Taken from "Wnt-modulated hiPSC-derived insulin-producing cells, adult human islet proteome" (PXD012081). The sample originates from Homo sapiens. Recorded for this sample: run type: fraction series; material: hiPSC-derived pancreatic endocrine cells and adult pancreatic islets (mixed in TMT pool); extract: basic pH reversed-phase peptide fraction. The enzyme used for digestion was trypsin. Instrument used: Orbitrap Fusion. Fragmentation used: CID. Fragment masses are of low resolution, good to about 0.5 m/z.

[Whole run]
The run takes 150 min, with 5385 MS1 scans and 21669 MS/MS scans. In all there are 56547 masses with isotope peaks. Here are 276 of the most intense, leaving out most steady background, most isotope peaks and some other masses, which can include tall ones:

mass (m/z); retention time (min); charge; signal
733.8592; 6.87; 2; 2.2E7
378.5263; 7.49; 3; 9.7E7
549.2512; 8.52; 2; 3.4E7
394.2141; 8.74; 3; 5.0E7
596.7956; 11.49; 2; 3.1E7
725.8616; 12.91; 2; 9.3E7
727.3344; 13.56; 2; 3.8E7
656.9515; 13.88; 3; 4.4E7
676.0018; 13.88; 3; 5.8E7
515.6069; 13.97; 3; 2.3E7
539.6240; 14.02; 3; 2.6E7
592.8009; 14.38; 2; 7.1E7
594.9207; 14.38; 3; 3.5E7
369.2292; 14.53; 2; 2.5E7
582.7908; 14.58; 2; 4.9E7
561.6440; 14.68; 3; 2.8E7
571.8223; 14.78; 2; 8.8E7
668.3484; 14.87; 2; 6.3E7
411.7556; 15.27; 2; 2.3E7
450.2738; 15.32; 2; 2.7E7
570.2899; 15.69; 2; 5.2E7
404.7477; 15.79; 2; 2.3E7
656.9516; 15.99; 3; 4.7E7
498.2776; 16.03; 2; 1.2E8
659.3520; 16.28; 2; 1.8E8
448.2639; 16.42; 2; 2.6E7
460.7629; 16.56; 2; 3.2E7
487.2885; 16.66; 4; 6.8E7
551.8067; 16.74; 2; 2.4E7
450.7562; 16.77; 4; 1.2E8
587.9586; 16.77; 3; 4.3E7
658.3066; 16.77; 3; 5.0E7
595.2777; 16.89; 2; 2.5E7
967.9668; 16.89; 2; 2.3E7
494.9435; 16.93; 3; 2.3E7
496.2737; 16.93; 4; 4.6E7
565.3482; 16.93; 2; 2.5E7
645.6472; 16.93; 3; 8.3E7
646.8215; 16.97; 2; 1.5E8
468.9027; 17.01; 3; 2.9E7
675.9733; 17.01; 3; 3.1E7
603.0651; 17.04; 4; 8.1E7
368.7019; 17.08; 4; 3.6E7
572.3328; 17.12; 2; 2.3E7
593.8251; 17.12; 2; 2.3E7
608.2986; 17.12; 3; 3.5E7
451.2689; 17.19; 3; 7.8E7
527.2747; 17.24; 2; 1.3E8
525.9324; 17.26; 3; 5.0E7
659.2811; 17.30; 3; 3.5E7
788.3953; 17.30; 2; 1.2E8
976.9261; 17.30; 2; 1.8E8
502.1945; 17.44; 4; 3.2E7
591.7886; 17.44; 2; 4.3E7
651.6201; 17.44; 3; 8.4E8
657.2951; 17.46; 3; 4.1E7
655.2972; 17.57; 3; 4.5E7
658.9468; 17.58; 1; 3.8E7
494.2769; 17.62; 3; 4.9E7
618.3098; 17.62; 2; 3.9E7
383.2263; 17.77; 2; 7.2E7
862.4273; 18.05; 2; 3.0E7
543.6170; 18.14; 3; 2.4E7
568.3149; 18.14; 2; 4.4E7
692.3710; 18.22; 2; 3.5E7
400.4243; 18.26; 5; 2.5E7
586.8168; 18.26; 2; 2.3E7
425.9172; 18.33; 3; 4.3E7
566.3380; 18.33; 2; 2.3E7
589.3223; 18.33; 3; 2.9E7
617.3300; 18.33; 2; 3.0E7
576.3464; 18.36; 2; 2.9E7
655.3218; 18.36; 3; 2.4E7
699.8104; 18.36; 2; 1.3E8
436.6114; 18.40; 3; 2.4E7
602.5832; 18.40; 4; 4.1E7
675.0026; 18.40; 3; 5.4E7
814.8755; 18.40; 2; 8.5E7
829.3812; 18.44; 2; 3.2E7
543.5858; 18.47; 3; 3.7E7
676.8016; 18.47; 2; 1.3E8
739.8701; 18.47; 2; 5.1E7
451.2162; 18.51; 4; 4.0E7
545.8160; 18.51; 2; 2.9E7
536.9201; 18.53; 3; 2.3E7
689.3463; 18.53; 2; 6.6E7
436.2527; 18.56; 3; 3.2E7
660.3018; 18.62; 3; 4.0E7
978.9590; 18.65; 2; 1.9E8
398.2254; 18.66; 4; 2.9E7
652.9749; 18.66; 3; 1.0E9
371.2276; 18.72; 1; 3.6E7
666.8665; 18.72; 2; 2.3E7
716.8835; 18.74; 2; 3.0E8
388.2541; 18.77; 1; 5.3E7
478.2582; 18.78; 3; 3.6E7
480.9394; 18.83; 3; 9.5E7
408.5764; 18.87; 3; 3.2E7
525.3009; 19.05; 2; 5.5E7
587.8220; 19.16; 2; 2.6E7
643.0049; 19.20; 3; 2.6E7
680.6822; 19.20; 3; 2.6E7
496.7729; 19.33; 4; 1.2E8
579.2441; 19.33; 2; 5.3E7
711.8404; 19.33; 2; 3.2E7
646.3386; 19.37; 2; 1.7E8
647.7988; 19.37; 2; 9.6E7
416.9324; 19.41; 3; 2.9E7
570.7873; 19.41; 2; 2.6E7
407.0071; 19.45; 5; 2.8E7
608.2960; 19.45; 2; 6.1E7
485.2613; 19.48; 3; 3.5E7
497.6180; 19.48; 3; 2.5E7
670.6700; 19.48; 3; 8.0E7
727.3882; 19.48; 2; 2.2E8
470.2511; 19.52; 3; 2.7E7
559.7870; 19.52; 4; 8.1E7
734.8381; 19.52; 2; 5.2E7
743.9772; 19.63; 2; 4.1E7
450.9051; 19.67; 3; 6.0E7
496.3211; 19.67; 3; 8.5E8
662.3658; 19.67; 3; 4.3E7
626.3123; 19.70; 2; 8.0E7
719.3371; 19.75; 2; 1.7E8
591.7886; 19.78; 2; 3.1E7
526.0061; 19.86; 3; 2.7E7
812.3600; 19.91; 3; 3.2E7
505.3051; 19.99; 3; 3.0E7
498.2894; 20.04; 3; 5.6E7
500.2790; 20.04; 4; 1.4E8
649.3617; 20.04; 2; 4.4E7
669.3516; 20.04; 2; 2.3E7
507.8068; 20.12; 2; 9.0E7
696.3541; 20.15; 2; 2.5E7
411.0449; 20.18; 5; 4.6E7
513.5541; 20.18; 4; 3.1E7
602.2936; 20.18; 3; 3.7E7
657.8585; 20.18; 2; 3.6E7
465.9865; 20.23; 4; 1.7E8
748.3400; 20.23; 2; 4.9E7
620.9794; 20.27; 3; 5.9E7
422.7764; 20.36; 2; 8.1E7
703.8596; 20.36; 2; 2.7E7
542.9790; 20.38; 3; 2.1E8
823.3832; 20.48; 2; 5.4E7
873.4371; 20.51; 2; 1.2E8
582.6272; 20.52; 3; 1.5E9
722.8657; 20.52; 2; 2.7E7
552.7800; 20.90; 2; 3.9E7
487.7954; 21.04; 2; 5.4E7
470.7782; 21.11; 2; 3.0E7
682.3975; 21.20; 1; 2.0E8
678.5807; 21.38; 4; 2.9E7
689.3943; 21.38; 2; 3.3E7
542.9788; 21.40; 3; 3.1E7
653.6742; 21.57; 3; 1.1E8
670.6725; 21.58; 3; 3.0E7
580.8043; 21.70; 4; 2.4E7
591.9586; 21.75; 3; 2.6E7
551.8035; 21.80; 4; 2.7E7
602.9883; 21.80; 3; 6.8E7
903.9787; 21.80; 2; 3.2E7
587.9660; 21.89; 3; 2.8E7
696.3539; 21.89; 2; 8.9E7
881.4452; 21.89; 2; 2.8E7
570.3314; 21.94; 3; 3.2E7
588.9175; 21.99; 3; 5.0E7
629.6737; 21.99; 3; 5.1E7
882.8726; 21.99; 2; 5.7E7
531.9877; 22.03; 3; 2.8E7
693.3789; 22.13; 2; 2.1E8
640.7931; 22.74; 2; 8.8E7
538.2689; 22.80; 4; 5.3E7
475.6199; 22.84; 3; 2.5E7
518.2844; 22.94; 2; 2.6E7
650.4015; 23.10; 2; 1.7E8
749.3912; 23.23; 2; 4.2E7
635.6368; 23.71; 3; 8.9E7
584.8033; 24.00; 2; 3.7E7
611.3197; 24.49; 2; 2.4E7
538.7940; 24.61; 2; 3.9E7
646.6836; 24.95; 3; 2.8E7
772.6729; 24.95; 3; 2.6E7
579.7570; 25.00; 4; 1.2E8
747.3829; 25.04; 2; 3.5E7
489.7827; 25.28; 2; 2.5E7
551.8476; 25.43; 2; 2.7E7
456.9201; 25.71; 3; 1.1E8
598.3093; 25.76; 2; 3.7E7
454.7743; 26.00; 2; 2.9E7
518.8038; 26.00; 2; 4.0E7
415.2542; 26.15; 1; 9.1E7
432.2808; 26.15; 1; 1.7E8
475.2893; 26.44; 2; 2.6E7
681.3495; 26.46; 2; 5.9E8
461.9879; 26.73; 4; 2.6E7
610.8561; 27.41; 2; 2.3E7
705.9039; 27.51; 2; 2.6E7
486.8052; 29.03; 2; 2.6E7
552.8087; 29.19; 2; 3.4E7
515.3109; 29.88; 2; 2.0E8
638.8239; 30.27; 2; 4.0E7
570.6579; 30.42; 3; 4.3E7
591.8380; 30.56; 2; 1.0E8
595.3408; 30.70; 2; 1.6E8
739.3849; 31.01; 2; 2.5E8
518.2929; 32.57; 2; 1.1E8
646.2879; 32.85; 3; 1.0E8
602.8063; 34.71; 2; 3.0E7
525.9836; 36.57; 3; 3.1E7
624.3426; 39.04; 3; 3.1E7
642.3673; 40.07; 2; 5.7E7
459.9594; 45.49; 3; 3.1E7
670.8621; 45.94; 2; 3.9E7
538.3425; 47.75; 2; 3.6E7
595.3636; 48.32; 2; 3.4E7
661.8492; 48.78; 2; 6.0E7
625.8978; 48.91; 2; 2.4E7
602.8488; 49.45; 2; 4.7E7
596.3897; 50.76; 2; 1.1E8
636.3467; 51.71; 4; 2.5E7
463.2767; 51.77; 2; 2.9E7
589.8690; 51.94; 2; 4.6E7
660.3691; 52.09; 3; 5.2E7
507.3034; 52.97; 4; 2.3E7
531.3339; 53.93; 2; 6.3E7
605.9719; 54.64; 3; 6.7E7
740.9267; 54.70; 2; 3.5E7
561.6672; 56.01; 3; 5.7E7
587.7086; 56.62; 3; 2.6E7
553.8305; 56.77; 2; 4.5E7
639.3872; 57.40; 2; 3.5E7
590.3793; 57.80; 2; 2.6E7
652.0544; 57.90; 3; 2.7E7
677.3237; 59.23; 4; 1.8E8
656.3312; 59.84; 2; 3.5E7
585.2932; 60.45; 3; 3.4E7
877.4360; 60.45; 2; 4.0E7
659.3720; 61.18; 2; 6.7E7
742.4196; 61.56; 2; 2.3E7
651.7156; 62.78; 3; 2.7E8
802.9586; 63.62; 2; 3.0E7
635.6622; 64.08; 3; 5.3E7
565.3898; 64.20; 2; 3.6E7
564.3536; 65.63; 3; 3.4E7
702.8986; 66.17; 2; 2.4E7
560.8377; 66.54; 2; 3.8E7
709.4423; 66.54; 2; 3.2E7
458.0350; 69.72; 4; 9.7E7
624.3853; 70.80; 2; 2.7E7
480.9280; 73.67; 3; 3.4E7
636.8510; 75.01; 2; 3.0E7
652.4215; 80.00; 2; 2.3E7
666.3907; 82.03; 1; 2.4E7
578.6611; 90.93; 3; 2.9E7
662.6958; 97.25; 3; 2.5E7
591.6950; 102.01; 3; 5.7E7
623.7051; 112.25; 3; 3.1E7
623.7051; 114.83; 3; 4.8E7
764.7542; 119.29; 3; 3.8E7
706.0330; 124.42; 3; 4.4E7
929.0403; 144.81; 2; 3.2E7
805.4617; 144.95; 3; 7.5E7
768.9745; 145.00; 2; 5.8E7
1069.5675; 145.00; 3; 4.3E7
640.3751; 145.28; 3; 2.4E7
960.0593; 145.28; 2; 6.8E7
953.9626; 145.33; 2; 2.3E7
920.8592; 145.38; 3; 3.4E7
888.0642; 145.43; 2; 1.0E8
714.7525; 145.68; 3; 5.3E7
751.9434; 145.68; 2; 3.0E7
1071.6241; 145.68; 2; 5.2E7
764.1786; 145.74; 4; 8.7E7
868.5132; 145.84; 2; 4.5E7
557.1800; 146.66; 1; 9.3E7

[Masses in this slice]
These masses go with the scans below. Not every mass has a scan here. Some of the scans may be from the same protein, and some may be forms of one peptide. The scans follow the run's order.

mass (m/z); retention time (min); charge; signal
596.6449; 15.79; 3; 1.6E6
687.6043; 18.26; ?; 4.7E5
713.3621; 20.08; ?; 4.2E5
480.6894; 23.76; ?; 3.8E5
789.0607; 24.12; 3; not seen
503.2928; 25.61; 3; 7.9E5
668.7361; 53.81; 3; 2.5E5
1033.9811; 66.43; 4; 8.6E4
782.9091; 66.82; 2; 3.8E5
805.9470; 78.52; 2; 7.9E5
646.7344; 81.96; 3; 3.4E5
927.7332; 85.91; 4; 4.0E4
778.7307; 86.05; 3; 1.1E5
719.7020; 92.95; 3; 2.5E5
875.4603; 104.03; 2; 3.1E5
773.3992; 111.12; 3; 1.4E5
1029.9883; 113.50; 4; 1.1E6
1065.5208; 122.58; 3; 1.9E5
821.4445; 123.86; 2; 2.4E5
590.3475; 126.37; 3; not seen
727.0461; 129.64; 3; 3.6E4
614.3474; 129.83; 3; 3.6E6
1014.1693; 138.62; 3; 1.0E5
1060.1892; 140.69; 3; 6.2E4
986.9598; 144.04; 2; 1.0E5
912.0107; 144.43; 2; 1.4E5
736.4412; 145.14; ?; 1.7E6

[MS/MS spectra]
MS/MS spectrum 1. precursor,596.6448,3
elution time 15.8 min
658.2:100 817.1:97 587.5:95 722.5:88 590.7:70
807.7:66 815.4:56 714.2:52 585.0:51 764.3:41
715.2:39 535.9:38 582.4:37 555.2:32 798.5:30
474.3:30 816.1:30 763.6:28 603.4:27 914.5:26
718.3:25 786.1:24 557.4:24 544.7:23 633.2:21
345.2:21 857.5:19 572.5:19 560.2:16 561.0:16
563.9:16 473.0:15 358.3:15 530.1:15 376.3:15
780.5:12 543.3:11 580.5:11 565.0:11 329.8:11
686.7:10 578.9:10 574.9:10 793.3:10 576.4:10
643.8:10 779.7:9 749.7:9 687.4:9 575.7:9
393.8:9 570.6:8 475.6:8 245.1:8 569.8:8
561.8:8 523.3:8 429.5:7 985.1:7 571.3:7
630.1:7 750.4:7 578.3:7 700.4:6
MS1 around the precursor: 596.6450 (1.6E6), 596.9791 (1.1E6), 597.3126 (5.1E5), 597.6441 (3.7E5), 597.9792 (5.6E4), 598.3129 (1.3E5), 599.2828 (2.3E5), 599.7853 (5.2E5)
Annotation:
245.1	y2-17
345.2	b1
393.8	b8(2+)
429.5	b9(2+)
474.3	y4
530.1	b4
535.9	b11(2+)
590.7	precursor-18(3+)
603.4	y5
686.7	y15(2+)
700.4	y6-18
714.2	b14(2+)
718.3	y6
722.5	y16(2+)
764.3	b15(2+)
786.1	b8
798.5	b16-18(2+)
807.7	b16(2+)
914.5	b10
Call: (tmt)-DAGGGAGAAGRDELVSR
Confidence: 99%
From: Protein arginine N-methyltransferase 9 (PRMT9, Q6P2P2)

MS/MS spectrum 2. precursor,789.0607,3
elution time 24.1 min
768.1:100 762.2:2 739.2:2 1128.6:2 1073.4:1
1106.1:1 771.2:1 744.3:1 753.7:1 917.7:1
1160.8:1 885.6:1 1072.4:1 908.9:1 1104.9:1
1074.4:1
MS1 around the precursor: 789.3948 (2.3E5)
Annotation: nothing assigned
Call: unknown

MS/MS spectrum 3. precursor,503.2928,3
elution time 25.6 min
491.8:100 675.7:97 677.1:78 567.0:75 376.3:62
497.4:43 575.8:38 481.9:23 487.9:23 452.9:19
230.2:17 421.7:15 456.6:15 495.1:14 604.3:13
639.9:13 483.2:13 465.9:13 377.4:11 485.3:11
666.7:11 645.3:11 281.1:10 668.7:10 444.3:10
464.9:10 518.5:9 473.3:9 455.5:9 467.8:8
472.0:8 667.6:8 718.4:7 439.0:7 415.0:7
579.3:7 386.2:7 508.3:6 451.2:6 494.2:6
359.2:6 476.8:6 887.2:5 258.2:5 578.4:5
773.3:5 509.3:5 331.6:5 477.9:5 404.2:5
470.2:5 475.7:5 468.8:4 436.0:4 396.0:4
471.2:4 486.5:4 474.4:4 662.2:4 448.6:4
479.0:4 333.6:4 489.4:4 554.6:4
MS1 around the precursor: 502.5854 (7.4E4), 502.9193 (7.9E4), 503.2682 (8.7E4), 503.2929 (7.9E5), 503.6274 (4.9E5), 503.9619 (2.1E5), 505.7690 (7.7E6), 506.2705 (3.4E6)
Annotation:
376.3	y1
377.4	y1+i
396.0	b4(2+)
452.9	b5(2+)
473.3	y2-18
567.0	b7(2+)
575.8	y7(2+)
604.3	y3
645.3	b3-17
718.4	y4
Call: (tmt)-ERFQNLDK(tmt)
Confidence: 99%
From: Actin-related protein 2/3 complex subunit 1B (ARPC1B, O15143)

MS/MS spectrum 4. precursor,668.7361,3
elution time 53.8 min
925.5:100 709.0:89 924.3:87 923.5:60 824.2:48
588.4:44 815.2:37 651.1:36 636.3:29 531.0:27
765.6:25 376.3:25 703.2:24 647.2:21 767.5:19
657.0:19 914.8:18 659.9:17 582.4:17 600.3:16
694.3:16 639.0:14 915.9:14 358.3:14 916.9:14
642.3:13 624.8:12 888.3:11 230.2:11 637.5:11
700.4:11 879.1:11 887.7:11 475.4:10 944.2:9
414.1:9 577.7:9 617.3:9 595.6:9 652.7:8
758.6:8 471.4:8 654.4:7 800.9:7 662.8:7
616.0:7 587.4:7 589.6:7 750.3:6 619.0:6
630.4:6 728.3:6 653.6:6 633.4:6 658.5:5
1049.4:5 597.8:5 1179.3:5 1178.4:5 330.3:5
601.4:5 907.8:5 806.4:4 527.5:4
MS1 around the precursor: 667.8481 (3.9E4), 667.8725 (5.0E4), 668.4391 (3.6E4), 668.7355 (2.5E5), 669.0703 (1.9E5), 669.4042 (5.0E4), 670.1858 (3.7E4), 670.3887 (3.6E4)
Annotation:
330.3	a1
358.3	b1
376.3	y1
471.4	b2
475.4	y2
531.0	y5(2+)
582.4	b3-18
588.4	y3
589.6	y3+i
595.6	y6(2+)
600.3	b3
601.4	b3+i
639.0	y7(2+)
651.1	b7(2+)
662.8	precursor-18(3+)
703.2	y8(2+)
709.0	b8(2+)
728.3	b4
758.6	y9-18(2+)
765.6	b9(2+)
767.5	y9(2+)
815.2	b10(2+)
824.2	y10(2+)
Call: (tmt)-QLEQSEK(tmt)DLVK(tmt)
Confidence: 99%
From: Protein RUFY3 (RUFY3, Q7L099)

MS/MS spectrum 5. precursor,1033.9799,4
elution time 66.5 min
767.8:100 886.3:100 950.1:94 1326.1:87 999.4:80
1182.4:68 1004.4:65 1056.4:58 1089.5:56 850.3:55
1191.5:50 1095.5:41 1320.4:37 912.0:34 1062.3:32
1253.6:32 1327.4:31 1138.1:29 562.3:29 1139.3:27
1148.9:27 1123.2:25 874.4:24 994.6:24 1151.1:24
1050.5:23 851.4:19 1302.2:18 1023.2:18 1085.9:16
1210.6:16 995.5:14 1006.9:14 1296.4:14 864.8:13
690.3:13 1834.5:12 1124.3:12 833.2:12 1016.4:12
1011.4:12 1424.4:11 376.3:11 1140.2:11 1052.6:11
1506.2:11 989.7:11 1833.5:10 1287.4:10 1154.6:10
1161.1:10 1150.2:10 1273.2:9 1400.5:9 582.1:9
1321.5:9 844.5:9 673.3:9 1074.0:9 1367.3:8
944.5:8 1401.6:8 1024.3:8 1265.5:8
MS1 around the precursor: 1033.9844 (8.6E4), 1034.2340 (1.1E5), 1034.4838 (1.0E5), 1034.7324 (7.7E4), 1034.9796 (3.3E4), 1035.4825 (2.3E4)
Annotation:
376.3	y1
562.3	y3 or y8(2+)
690.3	y4
833.2	y5-17
850.3	y5
851.4	y5+i
886.3	b11(2+)
912.0	b17(3+)
999.4	y19(3+)
1004.4	b19(3+)
1023.2	b7
1024.3	b7+i
1062.3	b21(3+)
1095.5	b22(3+)
1123.2	y8
1124.3	y8+i
1138.1	b8
1150.2	b14(2+)
1182.4	y16(2+)
1191.5	b24(3+)
1367.3	b17(2+)
1400.5	y10
1401.6	y10+i
1424.4	b18(2+)
1833.5	y13
1834.5	y13+i
Call: (tmt)-SLC(cam)AC(cam)SDDC(cam)K(tmt)DK(tmt)GDC(cam)C(cam)INYSSVC(cam)QGEK(tmt)
Confidence: 99%
From: Ectonucleotide pyrophosphatase/phosphodiesterase family member 1 (ENPP1, P22413)

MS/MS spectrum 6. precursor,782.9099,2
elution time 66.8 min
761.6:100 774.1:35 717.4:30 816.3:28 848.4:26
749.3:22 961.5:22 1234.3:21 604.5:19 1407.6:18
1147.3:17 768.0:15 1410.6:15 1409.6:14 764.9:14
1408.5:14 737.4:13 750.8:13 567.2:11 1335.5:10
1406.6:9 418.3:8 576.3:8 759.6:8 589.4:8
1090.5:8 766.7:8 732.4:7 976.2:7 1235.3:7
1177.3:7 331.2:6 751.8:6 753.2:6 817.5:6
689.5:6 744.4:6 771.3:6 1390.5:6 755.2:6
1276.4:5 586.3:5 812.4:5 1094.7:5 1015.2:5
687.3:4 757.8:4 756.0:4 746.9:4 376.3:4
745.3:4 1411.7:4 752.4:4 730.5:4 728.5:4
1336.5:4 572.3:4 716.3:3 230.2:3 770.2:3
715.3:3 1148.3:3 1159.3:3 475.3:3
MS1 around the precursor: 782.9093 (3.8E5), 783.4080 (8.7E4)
Annotation:
331.2	b1
418.3	b2
475.3	y5
572.3	y6-17
576.3	a3
586.3	b3-18
589.4	y6
604.5	b3
689.5	a4
717.4	b4
732.4	y7-17
749.3	y7
774.1	precursor-18(2+)
816.3	b5
817.5	b5+i
848.4	y8
961.5	y9
1090.5	b7
1147.3	y10
1148.3	y10+i
1234.3	y11
1235.3	y11+i
1390.5	b11
Call: (tmt)-TSWLVC(cam)NSVGGR
Confidence: 99%
From: Sacsin (SACS, Q9NZJ4)

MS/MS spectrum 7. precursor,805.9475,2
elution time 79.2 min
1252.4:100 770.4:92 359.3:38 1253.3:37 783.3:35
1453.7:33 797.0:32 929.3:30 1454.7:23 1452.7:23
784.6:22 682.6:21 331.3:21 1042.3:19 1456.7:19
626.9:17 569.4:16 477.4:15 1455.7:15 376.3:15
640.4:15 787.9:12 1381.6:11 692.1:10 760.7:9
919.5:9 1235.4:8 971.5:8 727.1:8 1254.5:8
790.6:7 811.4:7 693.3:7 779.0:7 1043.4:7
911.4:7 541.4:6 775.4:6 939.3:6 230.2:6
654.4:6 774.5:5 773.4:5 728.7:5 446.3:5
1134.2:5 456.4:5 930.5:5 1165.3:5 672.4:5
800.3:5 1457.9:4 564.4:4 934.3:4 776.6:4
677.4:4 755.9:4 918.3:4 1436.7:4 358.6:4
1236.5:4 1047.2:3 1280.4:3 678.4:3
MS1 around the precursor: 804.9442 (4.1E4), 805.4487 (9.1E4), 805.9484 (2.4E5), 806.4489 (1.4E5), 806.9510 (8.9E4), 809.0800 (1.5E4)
Annotation:
331.3	a1
359.3	b1
376.3	y1
456.4	b2
477.4	y2
541.4	a3
569.4	b3
626.9	y8(2+)
640.4	y3
654.4	a4
682.6	b4
797.0	precursor-18(2+)
800.3	y4
811.4	b5
911.4	y5-18
929.3	y5
971.5	b6
1042.3	y6
1043.4	y6+i
1252.4	y8
1253.3	y8+i
Call: (tmt)-EPLLEC(cam)YTK(tmt)
Confidence: 99%
From: tRNA (adenine(58)-N(1))-methyltransferase non-catalytic subunit TRM6 (TRMT6, Q9UJA5)

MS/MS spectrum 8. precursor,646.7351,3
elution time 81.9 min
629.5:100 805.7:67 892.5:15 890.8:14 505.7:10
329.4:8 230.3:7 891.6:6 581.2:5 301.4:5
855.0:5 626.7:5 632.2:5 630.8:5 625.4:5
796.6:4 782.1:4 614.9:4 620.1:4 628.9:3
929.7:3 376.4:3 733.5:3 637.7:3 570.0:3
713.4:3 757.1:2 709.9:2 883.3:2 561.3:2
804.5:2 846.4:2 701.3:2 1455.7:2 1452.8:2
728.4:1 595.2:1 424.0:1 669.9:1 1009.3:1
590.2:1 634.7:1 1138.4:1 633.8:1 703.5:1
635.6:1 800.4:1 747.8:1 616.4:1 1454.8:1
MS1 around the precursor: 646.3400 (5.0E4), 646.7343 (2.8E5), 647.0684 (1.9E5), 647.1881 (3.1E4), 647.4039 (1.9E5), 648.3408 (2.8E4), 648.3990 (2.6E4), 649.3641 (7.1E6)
Annotation:
301.4	a1
329.4	b1
376.4	y1
505.7	y4(2+)
570.0	y5(2+)
713.4	y8(2+)
733.5	y2
757.1	y9(2+)
782.1	b10(2+)
796.6	y10-18(2+)
805.7	y10(2+)
929.7	b7
Call: (tmt)-VPSSTVEYLK(tmt)K(tmt)
Confidence: 99%
From: Mth938 domain-containing protein (AAMDC, Q9H7C9)

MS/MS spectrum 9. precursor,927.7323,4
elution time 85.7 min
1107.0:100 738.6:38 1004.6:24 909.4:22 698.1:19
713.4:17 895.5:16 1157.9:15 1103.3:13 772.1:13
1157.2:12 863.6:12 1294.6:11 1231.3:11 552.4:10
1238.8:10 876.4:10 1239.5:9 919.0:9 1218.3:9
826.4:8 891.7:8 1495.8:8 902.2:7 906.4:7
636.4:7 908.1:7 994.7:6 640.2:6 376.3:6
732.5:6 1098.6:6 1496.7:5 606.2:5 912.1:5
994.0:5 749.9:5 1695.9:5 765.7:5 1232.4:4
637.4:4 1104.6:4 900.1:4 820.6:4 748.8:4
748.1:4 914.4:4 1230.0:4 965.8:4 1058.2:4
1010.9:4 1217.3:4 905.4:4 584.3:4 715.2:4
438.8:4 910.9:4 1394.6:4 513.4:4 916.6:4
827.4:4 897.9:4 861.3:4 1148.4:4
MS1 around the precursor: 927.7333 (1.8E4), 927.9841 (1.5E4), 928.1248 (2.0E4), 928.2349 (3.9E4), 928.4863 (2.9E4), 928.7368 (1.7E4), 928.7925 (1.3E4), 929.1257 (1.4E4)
Annotation:
376.3	y1
513.4	y2
552.4	b7(2+)
584.3	b3
698.1	b9(2+)
713.4	y4 or b4
738.6	y16(3+)
749.9	y9(2+)
772.1	y17(3+)
826.4	y18(3+)
876.4	b5
902.2	y20(3+)
965.8	y13(2+)
994.7	y14(2+)
1004.6	b6
1107.0	y16(2+)
1157.9	y17(2+)
1238.8	y18(2+)
1394.6	b9
1495.8	b10
1496.7	b10+i
Call: (tmt)-ILQEYQVQYTPQGDSDN(deam)GK(tmt)ENQTVHK(tmt)
Confidence: 70%
Other candidates: (tmt)-ILQEYQVQYTPQ(deam)GDSDNGK(tmt)ENQTVHK(tmt) (confidence 15%); (tmt)-ILQEYQVQ(deam)YTPQGDSDNGK(tmt)ENQTVHK(tmt) (confidence 5%)
Positional isomers that this scan does not fully resolve.
From: Glutaminase kidney isoform, mitochondrial (GLS, O94925)

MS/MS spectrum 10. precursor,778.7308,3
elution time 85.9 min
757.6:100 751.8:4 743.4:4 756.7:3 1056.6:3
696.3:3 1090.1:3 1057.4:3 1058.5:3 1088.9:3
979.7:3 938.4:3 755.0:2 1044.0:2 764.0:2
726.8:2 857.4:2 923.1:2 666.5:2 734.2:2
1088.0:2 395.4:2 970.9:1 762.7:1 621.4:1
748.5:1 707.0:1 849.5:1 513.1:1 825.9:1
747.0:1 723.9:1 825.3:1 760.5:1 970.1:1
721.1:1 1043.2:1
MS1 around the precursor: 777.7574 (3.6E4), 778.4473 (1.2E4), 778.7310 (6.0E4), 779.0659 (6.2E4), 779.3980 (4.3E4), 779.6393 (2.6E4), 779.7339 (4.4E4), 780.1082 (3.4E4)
Annotation:
756.7	y11(2+)
857.4	b10(2+)
979.7	y14(2+)
Call: (tmt)-M(ox)LFWAC(cam)STNK(tmt)PEGYR
Confidence: 90%
From: FAS-associated factor 2 (FAF2, Q96CS3)

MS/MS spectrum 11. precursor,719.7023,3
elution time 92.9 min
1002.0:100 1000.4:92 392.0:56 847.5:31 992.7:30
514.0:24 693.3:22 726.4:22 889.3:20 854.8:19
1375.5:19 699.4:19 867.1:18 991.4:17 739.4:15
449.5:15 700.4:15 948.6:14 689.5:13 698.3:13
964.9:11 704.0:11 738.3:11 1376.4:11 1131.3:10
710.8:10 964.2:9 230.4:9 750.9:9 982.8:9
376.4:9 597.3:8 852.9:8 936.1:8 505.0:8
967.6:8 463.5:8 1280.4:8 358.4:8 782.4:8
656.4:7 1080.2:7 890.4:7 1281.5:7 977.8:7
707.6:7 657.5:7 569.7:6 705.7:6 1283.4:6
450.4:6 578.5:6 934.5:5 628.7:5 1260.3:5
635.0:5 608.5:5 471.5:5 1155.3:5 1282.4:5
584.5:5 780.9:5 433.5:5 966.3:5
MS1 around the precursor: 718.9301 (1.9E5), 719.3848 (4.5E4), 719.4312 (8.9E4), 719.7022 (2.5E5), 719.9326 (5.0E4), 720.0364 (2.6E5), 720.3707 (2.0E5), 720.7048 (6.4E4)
Annotation:
392.0	y4(2+)
514.0	y6(2+)
578.5	y7(2+)
597.3	b3
635.0	y8(2+)
698.3	a4
726.4	b4
780.9	y10(2+)
782.4	y4
854.8	y11(2+)
867.1	b10(2+)
889.3	b5
890.4	b5+i
936.1	y12(2+)
948.6	b11(2+)
982.8	b12-18(2+)
1131.3	b7
1155.3	y7
1260.3	b8
1375.5	b9
1376.4	b9+i
Call: (tmt)-GYFEYIEEN(deam)K(tmt)YSR
Confidence: 99%
From: Heterogeneous nuclear ribonucleoprotein U (HNRNPU, Q00839)

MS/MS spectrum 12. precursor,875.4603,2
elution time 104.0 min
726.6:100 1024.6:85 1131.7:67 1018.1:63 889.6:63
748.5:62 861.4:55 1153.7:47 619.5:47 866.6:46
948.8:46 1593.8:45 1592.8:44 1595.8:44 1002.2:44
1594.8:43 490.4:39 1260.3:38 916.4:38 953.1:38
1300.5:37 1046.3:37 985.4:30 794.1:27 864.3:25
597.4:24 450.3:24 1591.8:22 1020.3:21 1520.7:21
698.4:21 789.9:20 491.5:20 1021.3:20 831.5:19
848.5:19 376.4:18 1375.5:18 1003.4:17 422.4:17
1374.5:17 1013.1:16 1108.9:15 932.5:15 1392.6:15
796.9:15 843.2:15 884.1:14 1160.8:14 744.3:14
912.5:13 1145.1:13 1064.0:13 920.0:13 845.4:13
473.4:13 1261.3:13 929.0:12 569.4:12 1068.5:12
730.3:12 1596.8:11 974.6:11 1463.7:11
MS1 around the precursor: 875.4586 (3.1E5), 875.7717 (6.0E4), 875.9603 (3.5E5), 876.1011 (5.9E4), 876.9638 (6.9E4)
Relative to scan 11, the neutral mass is about 407.18 Da lighter. The peaks in common include scan 11's b3, b4, b5 and b7. Shifted by that mass: scan 11's y7 to 748.5 (y4 here).
Annotation:
376.4	y1
422.4	a2
450.3	b2
473.4	y2-17
490.4	y2
569.4	a3
597.4	b3
619.5	y3
698.4	a4
726.6	b4
748.5	y4
861.4	y5
866.6	precursor-18(2+)
889.6	b5
1024.6	y6
1131.7	b7
1153.7	y7
1300.5	y8
1463.7	y9
Call: (tmt)-GYFEYIEENK(tmt)
Confidence: 99%
From: Heterogeneous nuclear ribonucleoprotein U (HNRNPU, Q00839)

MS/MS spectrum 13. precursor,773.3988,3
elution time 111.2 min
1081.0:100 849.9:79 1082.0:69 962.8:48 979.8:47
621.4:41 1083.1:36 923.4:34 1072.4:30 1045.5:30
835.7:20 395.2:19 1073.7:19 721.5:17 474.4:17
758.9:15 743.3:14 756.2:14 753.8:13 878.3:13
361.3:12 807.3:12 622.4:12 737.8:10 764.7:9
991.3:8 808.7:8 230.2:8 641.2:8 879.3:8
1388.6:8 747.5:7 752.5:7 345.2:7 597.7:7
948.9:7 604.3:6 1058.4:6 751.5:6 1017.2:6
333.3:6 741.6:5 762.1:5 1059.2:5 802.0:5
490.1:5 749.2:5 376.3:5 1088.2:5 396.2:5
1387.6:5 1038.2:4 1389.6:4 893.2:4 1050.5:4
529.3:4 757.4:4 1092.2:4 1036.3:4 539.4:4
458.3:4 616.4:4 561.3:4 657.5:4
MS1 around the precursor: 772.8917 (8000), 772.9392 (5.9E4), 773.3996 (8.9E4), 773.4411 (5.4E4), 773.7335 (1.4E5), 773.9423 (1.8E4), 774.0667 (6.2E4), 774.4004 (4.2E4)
Annotation:
333.3	a1
361.3	b1
395.2	y3
396.2	y3+i
474.4	b2
597.7	y8(2+)
621.4	y5 or b3
641.2	y9(2+)
747.5	y11-18(2+)
756.2	y11(2+)
807.3	b4
849.9	y12(2+) or b10(2+)
878.3	b5
879.3	b5+i
923.4	y13(2+)
962.8	b12(2+)
979.8	y14(2+)
991.3	b13(2+)
1072.4	b14(2+)
Call: (tmt)-MLFWAC(cam)STNK(tmt)PEGYR
Confidence: 99%
From: FAS-associated factor 2 (FAF2, Q96CS3)

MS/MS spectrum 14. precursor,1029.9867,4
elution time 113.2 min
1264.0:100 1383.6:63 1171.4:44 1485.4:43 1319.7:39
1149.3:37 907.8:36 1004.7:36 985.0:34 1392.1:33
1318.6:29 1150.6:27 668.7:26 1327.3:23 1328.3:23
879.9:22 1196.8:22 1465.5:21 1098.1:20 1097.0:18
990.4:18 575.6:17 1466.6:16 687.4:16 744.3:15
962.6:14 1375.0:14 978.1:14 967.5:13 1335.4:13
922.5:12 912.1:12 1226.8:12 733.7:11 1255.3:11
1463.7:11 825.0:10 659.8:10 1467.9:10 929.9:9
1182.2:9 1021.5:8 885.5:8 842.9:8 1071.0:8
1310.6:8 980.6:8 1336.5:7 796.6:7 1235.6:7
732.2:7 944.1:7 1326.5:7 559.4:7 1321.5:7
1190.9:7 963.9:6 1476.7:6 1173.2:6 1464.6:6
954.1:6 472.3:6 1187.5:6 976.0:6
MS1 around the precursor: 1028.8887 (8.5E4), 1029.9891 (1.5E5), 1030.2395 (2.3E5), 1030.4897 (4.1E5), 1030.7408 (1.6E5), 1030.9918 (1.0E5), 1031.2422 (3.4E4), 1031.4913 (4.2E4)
Annotation:
472.3	b2
559.4	b3
687.4	b4
744.3	b5
825.0	b12(2+)
885.5	y19(3+)
912.1	y12(2+)
962.6	b14(2+)
967.5	y7
976.0	y13(2+)
990.4	y21(3+)
1004.7	y14(2+)
1021.5	b7
1071.0	y23(3+)
1171.4	y16(2+)
1196.8	b25(3+)
1264.0	y18(2+)
1335.4	b9
1336.5	b9+i
1375.0	b19(2+)
1392.1	y20(2+)
1463.7	b10
1464.6	b10+i
1465.5	y11
1466.6	y11+i
Call: (tmt)-NQSQGYNQWQQGQFWGQK(tmt)PWSQHYHQGYY
Confidence: 99%
From: Heterogeneous nuclear ribonucleoprotein U (HNRNPU, Q00839)

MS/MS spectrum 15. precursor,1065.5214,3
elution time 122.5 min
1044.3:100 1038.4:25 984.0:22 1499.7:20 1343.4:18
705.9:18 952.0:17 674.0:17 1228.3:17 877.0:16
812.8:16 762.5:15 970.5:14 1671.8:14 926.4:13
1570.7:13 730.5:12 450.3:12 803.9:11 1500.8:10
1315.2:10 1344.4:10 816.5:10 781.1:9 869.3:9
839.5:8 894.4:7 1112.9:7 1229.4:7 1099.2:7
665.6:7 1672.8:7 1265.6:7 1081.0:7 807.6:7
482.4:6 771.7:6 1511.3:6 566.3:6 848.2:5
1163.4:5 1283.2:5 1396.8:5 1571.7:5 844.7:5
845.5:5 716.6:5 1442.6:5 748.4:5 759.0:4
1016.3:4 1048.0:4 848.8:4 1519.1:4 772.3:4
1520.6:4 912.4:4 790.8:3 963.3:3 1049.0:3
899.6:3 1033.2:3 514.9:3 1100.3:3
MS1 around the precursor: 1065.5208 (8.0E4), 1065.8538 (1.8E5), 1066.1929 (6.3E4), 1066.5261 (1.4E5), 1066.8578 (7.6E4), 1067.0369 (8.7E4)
Annotation:
482.4	b4(2+)
566.3	y5
705.9	b8(2+)
762.5	b9(2+)
812.8	b10(2+)
869.3	y8
877.0	b12(2+)
926.4	b13(2+)
970.5	y9
984.0	b14(2+)
1228.3	y11
1229.4	y11+i
1265.6	b19(2+)
1315.2	b20(2+)
1343.4	y12
1344.4	y12+i
1396.8	b21(2+)
1442.6	y13
1499.7	y14
1500.8	y14+i
1570.7	y15
1571.7	y15+i
1671.8	y16
1672.8	y16+i
Call: (tmt)-NM(ox)K(tmt)DEGFNITAGVDEETGFVYGGNR
Confidence: 99%
From: Glycogen debranching enzyme (AGL, P35573)

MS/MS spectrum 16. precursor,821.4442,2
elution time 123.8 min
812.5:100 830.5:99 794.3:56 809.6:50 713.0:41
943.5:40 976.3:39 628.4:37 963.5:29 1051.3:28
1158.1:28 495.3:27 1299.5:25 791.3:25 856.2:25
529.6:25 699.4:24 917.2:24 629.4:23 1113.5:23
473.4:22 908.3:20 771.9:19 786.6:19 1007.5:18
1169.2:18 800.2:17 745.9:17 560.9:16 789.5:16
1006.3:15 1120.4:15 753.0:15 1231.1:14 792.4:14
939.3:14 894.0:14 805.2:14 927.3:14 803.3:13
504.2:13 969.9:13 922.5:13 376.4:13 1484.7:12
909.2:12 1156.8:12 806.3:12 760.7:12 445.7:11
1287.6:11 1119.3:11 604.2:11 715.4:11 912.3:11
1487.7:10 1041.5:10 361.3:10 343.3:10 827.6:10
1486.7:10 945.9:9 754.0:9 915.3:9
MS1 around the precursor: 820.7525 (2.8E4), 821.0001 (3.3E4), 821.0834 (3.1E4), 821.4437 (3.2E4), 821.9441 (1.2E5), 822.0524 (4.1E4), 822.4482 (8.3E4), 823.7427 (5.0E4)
Annotation:
343.3	b1
473.4	y4
699.4	y6
715.4	b4
830.5	b5
943.5	b6
1113.5	y9
Call: (tmt)-LGEWDLPEAVQR
Confidence: 99%
From: Threonine--tRNA ligase, mitochondrial (TARS2, Q9BW92)

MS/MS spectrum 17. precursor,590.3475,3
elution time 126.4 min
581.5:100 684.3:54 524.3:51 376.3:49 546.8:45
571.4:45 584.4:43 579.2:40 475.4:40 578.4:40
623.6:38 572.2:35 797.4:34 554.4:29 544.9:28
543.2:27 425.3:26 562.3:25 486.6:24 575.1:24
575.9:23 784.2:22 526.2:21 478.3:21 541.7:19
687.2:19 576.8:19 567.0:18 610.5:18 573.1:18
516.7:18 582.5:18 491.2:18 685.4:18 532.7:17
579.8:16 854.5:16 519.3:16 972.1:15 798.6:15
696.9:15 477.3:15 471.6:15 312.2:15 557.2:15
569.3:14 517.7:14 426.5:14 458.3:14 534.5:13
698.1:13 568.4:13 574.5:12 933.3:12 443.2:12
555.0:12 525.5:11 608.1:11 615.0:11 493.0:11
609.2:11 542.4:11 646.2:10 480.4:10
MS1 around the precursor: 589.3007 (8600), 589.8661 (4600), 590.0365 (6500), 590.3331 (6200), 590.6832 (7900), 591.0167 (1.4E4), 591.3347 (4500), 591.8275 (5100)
Annotation:
312.2	y2
425.3	y3
458.3	b2 or y7(2+)
486.6	y8(2+)
524.3	y4
541.7	b8(2+)
543.2	y9(2+) or a3
571.4	b3
584.4	precursor-18(3+)
623.6	b9(2+)
684.3	b4
685.4	b4+i
687.2	y5
797.4	b5
798.6	b5+i
854.5	b6
Call: (tmt)-DILLLGNNYVIHR
Confidence: 99%
From: Hepatocyte nuclear factor 4-gamma (HNF4G, Q14541)

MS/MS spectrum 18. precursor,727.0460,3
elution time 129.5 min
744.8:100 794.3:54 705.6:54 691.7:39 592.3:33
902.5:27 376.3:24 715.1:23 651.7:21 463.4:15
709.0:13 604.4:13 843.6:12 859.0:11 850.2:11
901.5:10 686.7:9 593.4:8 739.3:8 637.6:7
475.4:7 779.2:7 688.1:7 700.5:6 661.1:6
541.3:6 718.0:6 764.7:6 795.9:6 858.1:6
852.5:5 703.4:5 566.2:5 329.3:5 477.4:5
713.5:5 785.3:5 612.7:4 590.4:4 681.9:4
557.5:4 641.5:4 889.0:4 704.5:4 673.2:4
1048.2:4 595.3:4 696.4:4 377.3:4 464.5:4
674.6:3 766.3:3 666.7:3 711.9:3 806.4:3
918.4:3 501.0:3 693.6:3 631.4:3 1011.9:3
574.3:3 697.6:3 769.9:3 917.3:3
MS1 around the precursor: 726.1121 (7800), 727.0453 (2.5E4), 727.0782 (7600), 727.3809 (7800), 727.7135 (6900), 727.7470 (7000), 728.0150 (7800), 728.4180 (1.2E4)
Annotation:
329.3	b1
376.3	y1
377.3	y1+i
463.4	y2
464.5	y2+i
541.3	b3
592.3	y3
593.4	y3+i
641.5	y9(2+)
691.7	y4
744.8	b11(2+)
794.3	b12(2+)
901.5	y6-17
Call: (tmt)-VPDPQMSM(ox)ENLVESK(tmt) selected as M+1
Confidence: 60%
Other candidates: (tmt)-VPDPQM(ox)SMENLVESK(tmt) selected as M+1 (confidence 30%); (tmt)-VPDPQM(ox)SMEN(deam)LVESK(tmt) (confidence 5%)
From: Phosphatidylinositol 3-kinase catalytic subunit type 3 (PIK3C3, Q8NEB9)

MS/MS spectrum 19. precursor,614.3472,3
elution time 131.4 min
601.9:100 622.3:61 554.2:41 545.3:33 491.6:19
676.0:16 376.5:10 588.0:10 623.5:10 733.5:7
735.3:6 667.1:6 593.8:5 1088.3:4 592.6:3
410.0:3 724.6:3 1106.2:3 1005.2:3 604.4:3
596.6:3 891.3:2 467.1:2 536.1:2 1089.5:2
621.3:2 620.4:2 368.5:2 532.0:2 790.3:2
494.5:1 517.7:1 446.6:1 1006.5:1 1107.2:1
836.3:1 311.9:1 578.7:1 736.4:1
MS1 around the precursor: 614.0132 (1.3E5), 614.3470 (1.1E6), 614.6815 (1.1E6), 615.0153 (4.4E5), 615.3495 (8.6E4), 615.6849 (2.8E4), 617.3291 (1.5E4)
Annotation:
376.5	y1
554.2	b8(2+)
604.4	y3-18
622.3	y3
623.5	y3+i
676.0	b10(2+)
735.3	y4
736.4	y4+i
891.3	b6
Call: (tmt)-YNILGTNTIMDK(tmt)
Confidence: 99%
From: Heterogeneous nuclear ribonucleoprotein U (HNRNPU, Q00839)

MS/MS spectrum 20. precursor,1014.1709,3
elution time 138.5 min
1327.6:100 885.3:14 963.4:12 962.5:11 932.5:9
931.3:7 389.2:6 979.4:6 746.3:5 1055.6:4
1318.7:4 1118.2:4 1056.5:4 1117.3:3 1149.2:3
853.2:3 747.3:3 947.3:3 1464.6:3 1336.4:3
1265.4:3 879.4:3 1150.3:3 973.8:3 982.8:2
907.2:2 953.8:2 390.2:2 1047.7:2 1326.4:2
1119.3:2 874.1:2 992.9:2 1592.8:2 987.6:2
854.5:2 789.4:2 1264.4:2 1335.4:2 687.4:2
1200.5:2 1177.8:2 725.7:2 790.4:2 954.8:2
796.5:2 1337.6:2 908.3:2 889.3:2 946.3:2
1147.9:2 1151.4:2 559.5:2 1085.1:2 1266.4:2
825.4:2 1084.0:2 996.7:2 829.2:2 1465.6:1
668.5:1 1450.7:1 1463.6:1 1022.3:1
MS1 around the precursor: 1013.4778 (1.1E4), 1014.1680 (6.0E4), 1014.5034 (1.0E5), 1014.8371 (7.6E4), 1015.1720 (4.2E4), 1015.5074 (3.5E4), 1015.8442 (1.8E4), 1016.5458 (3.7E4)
Annotation:
746.3	y4
789.4	y11(2+)
853.2	y12(2+)
907.2	b6
908.3	b6+i
931.3	y6
962.5	b14(2+)
1055.6	b15(2+)
1117.3	y7
1264.4	y8
1326.4	b18(2+)
1335.4	b9
Call: (tmt)-NQSQGYNQWQQGQFWGQK(tmt)PWS
Confidence: 90%
From: Heterogeneous nuclear ribonucleoprotein U (HNRNPU, Q00839)

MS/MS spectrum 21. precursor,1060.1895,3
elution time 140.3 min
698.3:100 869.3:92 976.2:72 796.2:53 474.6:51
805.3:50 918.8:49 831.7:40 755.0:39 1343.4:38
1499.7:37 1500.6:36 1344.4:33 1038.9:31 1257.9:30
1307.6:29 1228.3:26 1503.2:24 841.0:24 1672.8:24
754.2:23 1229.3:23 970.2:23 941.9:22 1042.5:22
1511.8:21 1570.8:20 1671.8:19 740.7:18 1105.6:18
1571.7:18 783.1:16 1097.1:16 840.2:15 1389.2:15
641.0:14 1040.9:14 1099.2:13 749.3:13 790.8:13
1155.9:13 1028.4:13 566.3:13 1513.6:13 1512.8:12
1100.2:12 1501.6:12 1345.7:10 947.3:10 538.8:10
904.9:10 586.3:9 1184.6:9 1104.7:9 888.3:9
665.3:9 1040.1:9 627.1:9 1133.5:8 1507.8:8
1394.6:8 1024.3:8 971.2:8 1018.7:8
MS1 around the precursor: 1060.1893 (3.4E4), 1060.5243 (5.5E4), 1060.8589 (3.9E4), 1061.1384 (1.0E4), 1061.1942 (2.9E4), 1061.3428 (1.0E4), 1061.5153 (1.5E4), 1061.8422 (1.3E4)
Relative to scan 15, this peptide measures about 16.00 Da lighter. Shared peaks include scan 15's y5, y8, y9, y11, y12, y14 and y16. Moved by the same mass, divided by the ion's charge: scan 15's b4(2+) to 474.6, b8(2+) to 698.3, b9(2+) to 754.2, b10(2+) to 805.3, b13(2+) to 918.8.
Annotation:
474.6	b4(2+)
538.8	b5(2+)
566.3	y5
641.0	b7(2+)
665.3	y6
698.3	b8(2+)
754.2	b9(2+)
805.3	b10(2+)
840.2	b11(2+)
869.3	y8
918.8	b13(2+)
947.3	b4
970.2	y9
971.2	y9+i
976.2	b14(2+)
1040.9	b15(2+)
1099.2	y10
1133.5	b6
1155.9	b17(2+)
1228.3	y11
1229.3	y11+i
1257.9	b19(2+)
1307.6	b20(2+)
1343.4	y12
1344.4	y12+i
1394.6	b8
1499.7	y14
1500.6	y14+i
1503.2	b24(2+)
1507.8	b9
1671.8	y16
1672.8	y16+i
Call: (tmt)-NMK(tmt)DEGFNITAGVDEETGFVYGGNR
Confidence: 99%
From: Glycogen debranching enzyme (AGL, P35573)

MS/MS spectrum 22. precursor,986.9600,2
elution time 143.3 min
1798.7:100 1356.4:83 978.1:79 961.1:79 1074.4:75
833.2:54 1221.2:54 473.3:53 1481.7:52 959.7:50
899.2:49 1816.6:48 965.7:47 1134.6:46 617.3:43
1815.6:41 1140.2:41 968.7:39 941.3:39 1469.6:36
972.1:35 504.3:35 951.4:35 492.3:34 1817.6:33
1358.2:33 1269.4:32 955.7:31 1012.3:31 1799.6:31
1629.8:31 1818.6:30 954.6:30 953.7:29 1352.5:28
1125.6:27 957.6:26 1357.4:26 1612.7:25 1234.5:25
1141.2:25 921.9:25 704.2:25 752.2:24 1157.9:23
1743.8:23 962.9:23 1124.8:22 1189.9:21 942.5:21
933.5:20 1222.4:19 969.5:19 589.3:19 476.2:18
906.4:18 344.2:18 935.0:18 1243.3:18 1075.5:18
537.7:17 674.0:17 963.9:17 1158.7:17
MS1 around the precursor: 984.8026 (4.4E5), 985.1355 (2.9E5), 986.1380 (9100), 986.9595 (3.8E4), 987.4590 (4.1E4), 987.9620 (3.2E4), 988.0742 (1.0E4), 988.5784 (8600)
Annotation:
344.2	b1
476.2	a2
492.3	y4
504.3	b2
589.3	a3
617.3	b3
704.2	b4
752.2	y6
833.2	b5
899.2	y7
933.5	a6
961.1	b6
978.1	precursor-18(2+)
1012.3	y8
1074.4	b7
1075.5	b7+i
1140.2	y9
1141.2	y9+i
1269.4	y10
1352.5	b9
1356.4	y11
1357.4	y11+i
1469.6	y12
1481.7	b10
1612.7	b11
1629.8	y13
1798.7	b13
1799.6	b13+i
Call: (tmt)-NC(cam)ISEQLFMEMADR
Confidence: 99%
From: Alpha-N-acetylgalactosaminidase (NAGA, P17050)

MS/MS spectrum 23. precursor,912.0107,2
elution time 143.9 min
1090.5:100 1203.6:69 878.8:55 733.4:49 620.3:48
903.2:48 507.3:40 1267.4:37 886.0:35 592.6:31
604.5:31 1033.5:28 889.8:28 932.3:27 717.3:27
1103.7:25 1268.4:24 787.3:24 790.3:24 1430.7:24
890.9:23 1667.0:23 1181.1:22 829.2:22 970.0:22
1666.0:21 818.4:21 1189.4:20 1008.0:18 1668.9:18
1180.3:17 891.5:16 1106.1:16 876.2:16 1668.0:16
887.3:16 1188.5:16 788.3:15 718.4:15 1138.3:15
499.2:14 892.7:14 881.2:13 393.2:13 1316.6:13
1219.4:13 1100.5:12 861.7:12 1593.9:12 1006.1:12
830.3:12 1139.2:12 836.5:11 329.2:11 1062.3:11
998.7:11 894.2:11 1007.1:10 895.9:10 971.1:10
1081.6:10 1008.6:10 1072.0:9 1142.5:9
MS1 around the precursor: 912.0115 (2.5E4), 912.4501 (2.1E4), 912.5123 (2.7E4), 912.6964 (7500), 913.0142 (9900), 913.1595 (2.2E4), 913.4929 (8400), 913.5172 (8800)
Compared with scan 19, this peptide measures about 18.01 Da lighter. Shared peaks include scan 19's b6. Shifted by that mass: scan 19's y3 to 604.5, y4 to 717.3.
Annotation:
393.2	b1
507.3	b2
604.5	y3
620.3	b3
717.3	y4
718.4	y4+i
733.4	b4
790.3	b5
818.4	y5
891.5	b6
903.2	precursor-18(2+)
1033.5	y7
1090.5	y8
1203.6	y9
1316.6	y10
1430.7	y11
Call: (tmt)-YNILGTNTIMD(-h2o)K(tmt)
Confidence: 85%
Other candidates: something else (confidence 15%)
From: Heterogeneous nuclear ribonucleoprotein U (HNRNPU, Q00839)

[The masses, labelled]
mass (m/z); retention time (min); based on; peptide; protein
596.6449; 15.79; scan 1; (tmt)-DAGGGAGAAGRDELVSR; PRMT9
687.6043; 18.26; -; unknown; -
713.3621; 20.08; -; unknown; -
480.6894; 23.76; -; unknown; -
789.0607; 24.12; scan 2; unknown; -
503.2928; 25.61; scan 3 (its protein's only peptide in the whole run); (tmt)-ERFQNLDK(tmt); ARPC1B (rests on one peptide)
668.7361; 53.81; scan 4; (tmt)-QLEQSEK(tmt)DLVK(tmt); RUFY3
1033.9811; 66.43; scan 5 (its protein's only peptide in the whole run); (tmt)-SLC(cam)AC(cam)SDDC(cam)K(tmt)DK(tmt)GDC(cam)C(cam)INYSSVC(cam)QGEK(tmt); ENPP1 (rests on one peptide)
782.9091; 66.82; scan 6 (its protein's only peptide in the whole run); (tmt)-TSWLVC(cam)NSVGGR; SACS (rests on one peptide)
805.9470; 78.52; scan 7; (tmt)-EPLLEC(cam)YTK(tmt); TRMT6
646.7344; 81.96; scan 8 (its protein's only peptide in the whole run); (tmt)-VPSSTVEYLK(tmt)K(tmt); AAMDC (rests on one peptide)
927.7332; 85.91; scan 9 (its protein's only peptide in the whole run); (tmt)-ILQEYQVQYTPQGDSDN(deam)GK(tmt)ENQTVHK(tmt) (site uncertain); GLS (rests on one peptide)
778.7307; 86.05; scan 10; (tmt)-M(ox)LFWAC(cam)STNK(tmt)PEGYR; FAF2
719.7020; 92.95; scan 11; (tmt)-GYFEYIEEN(deam)K(tmt)YSR; HNRNPU
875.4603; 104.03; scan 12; (tmt)-GYFEYIEENK(tmt); HNRNPU
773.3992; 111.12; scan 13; (tmt)-MLFWAC(cam)STNK(tmt)PEGYR; FAF2
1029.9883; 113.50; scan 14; (tmt)-NQSQGYNQWQQGQFWGQK(tmt)PWSQHYHQGYY; HNRNPU
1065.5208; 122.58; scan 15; (tmt)-NM(ox)K(tmt)DEGFNITAGVDEETGFVYGGNR; AGL
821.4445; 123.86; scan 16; (tmt)-LGEWDLPEAVQR; TARS2
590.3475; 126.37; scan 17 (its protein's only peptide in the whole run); (tmt)-DILLLGNNYVIHR; HNF4G (rests on one peptide)
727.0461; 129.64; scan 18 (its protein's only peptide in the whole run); (tmt)-VPDPQMSM(ox)ENLVESK(tmt) selected as M+1 (modification uncertain); PIK3C3 (rests on one peptide)
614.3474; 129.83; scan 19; (tmt)-YNILGTNTIMDK(tmt); HNRNPU
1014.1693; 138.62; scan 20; (tmt)-NQSQGYNQWQQGQFWGQK(tmt)PWS; HNRNPU
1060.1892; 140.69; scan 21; (tmt)-NMK(tmt)DEGFNITAGVDEETGFVYGGNR; AGL
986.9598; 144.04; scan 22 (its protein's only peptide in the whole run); (tmt)-NC(cam)ISEQLFMEMADR; NAGA (rests on one peptide)
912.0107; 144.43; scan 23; (tmt)-YNILGTNTIMD(-h2o)K(tmt); HNRNPU
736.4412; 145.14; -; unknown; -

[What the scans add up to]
- Scans 11, 12, 14, 19, 20 and 23: 5 peptides of Heterogeneous nuclear ribonucleoprotein U (HNRNPU, Q00839). These scans cover residues 256-268, 525-536 and 797-825 of its 825 residues.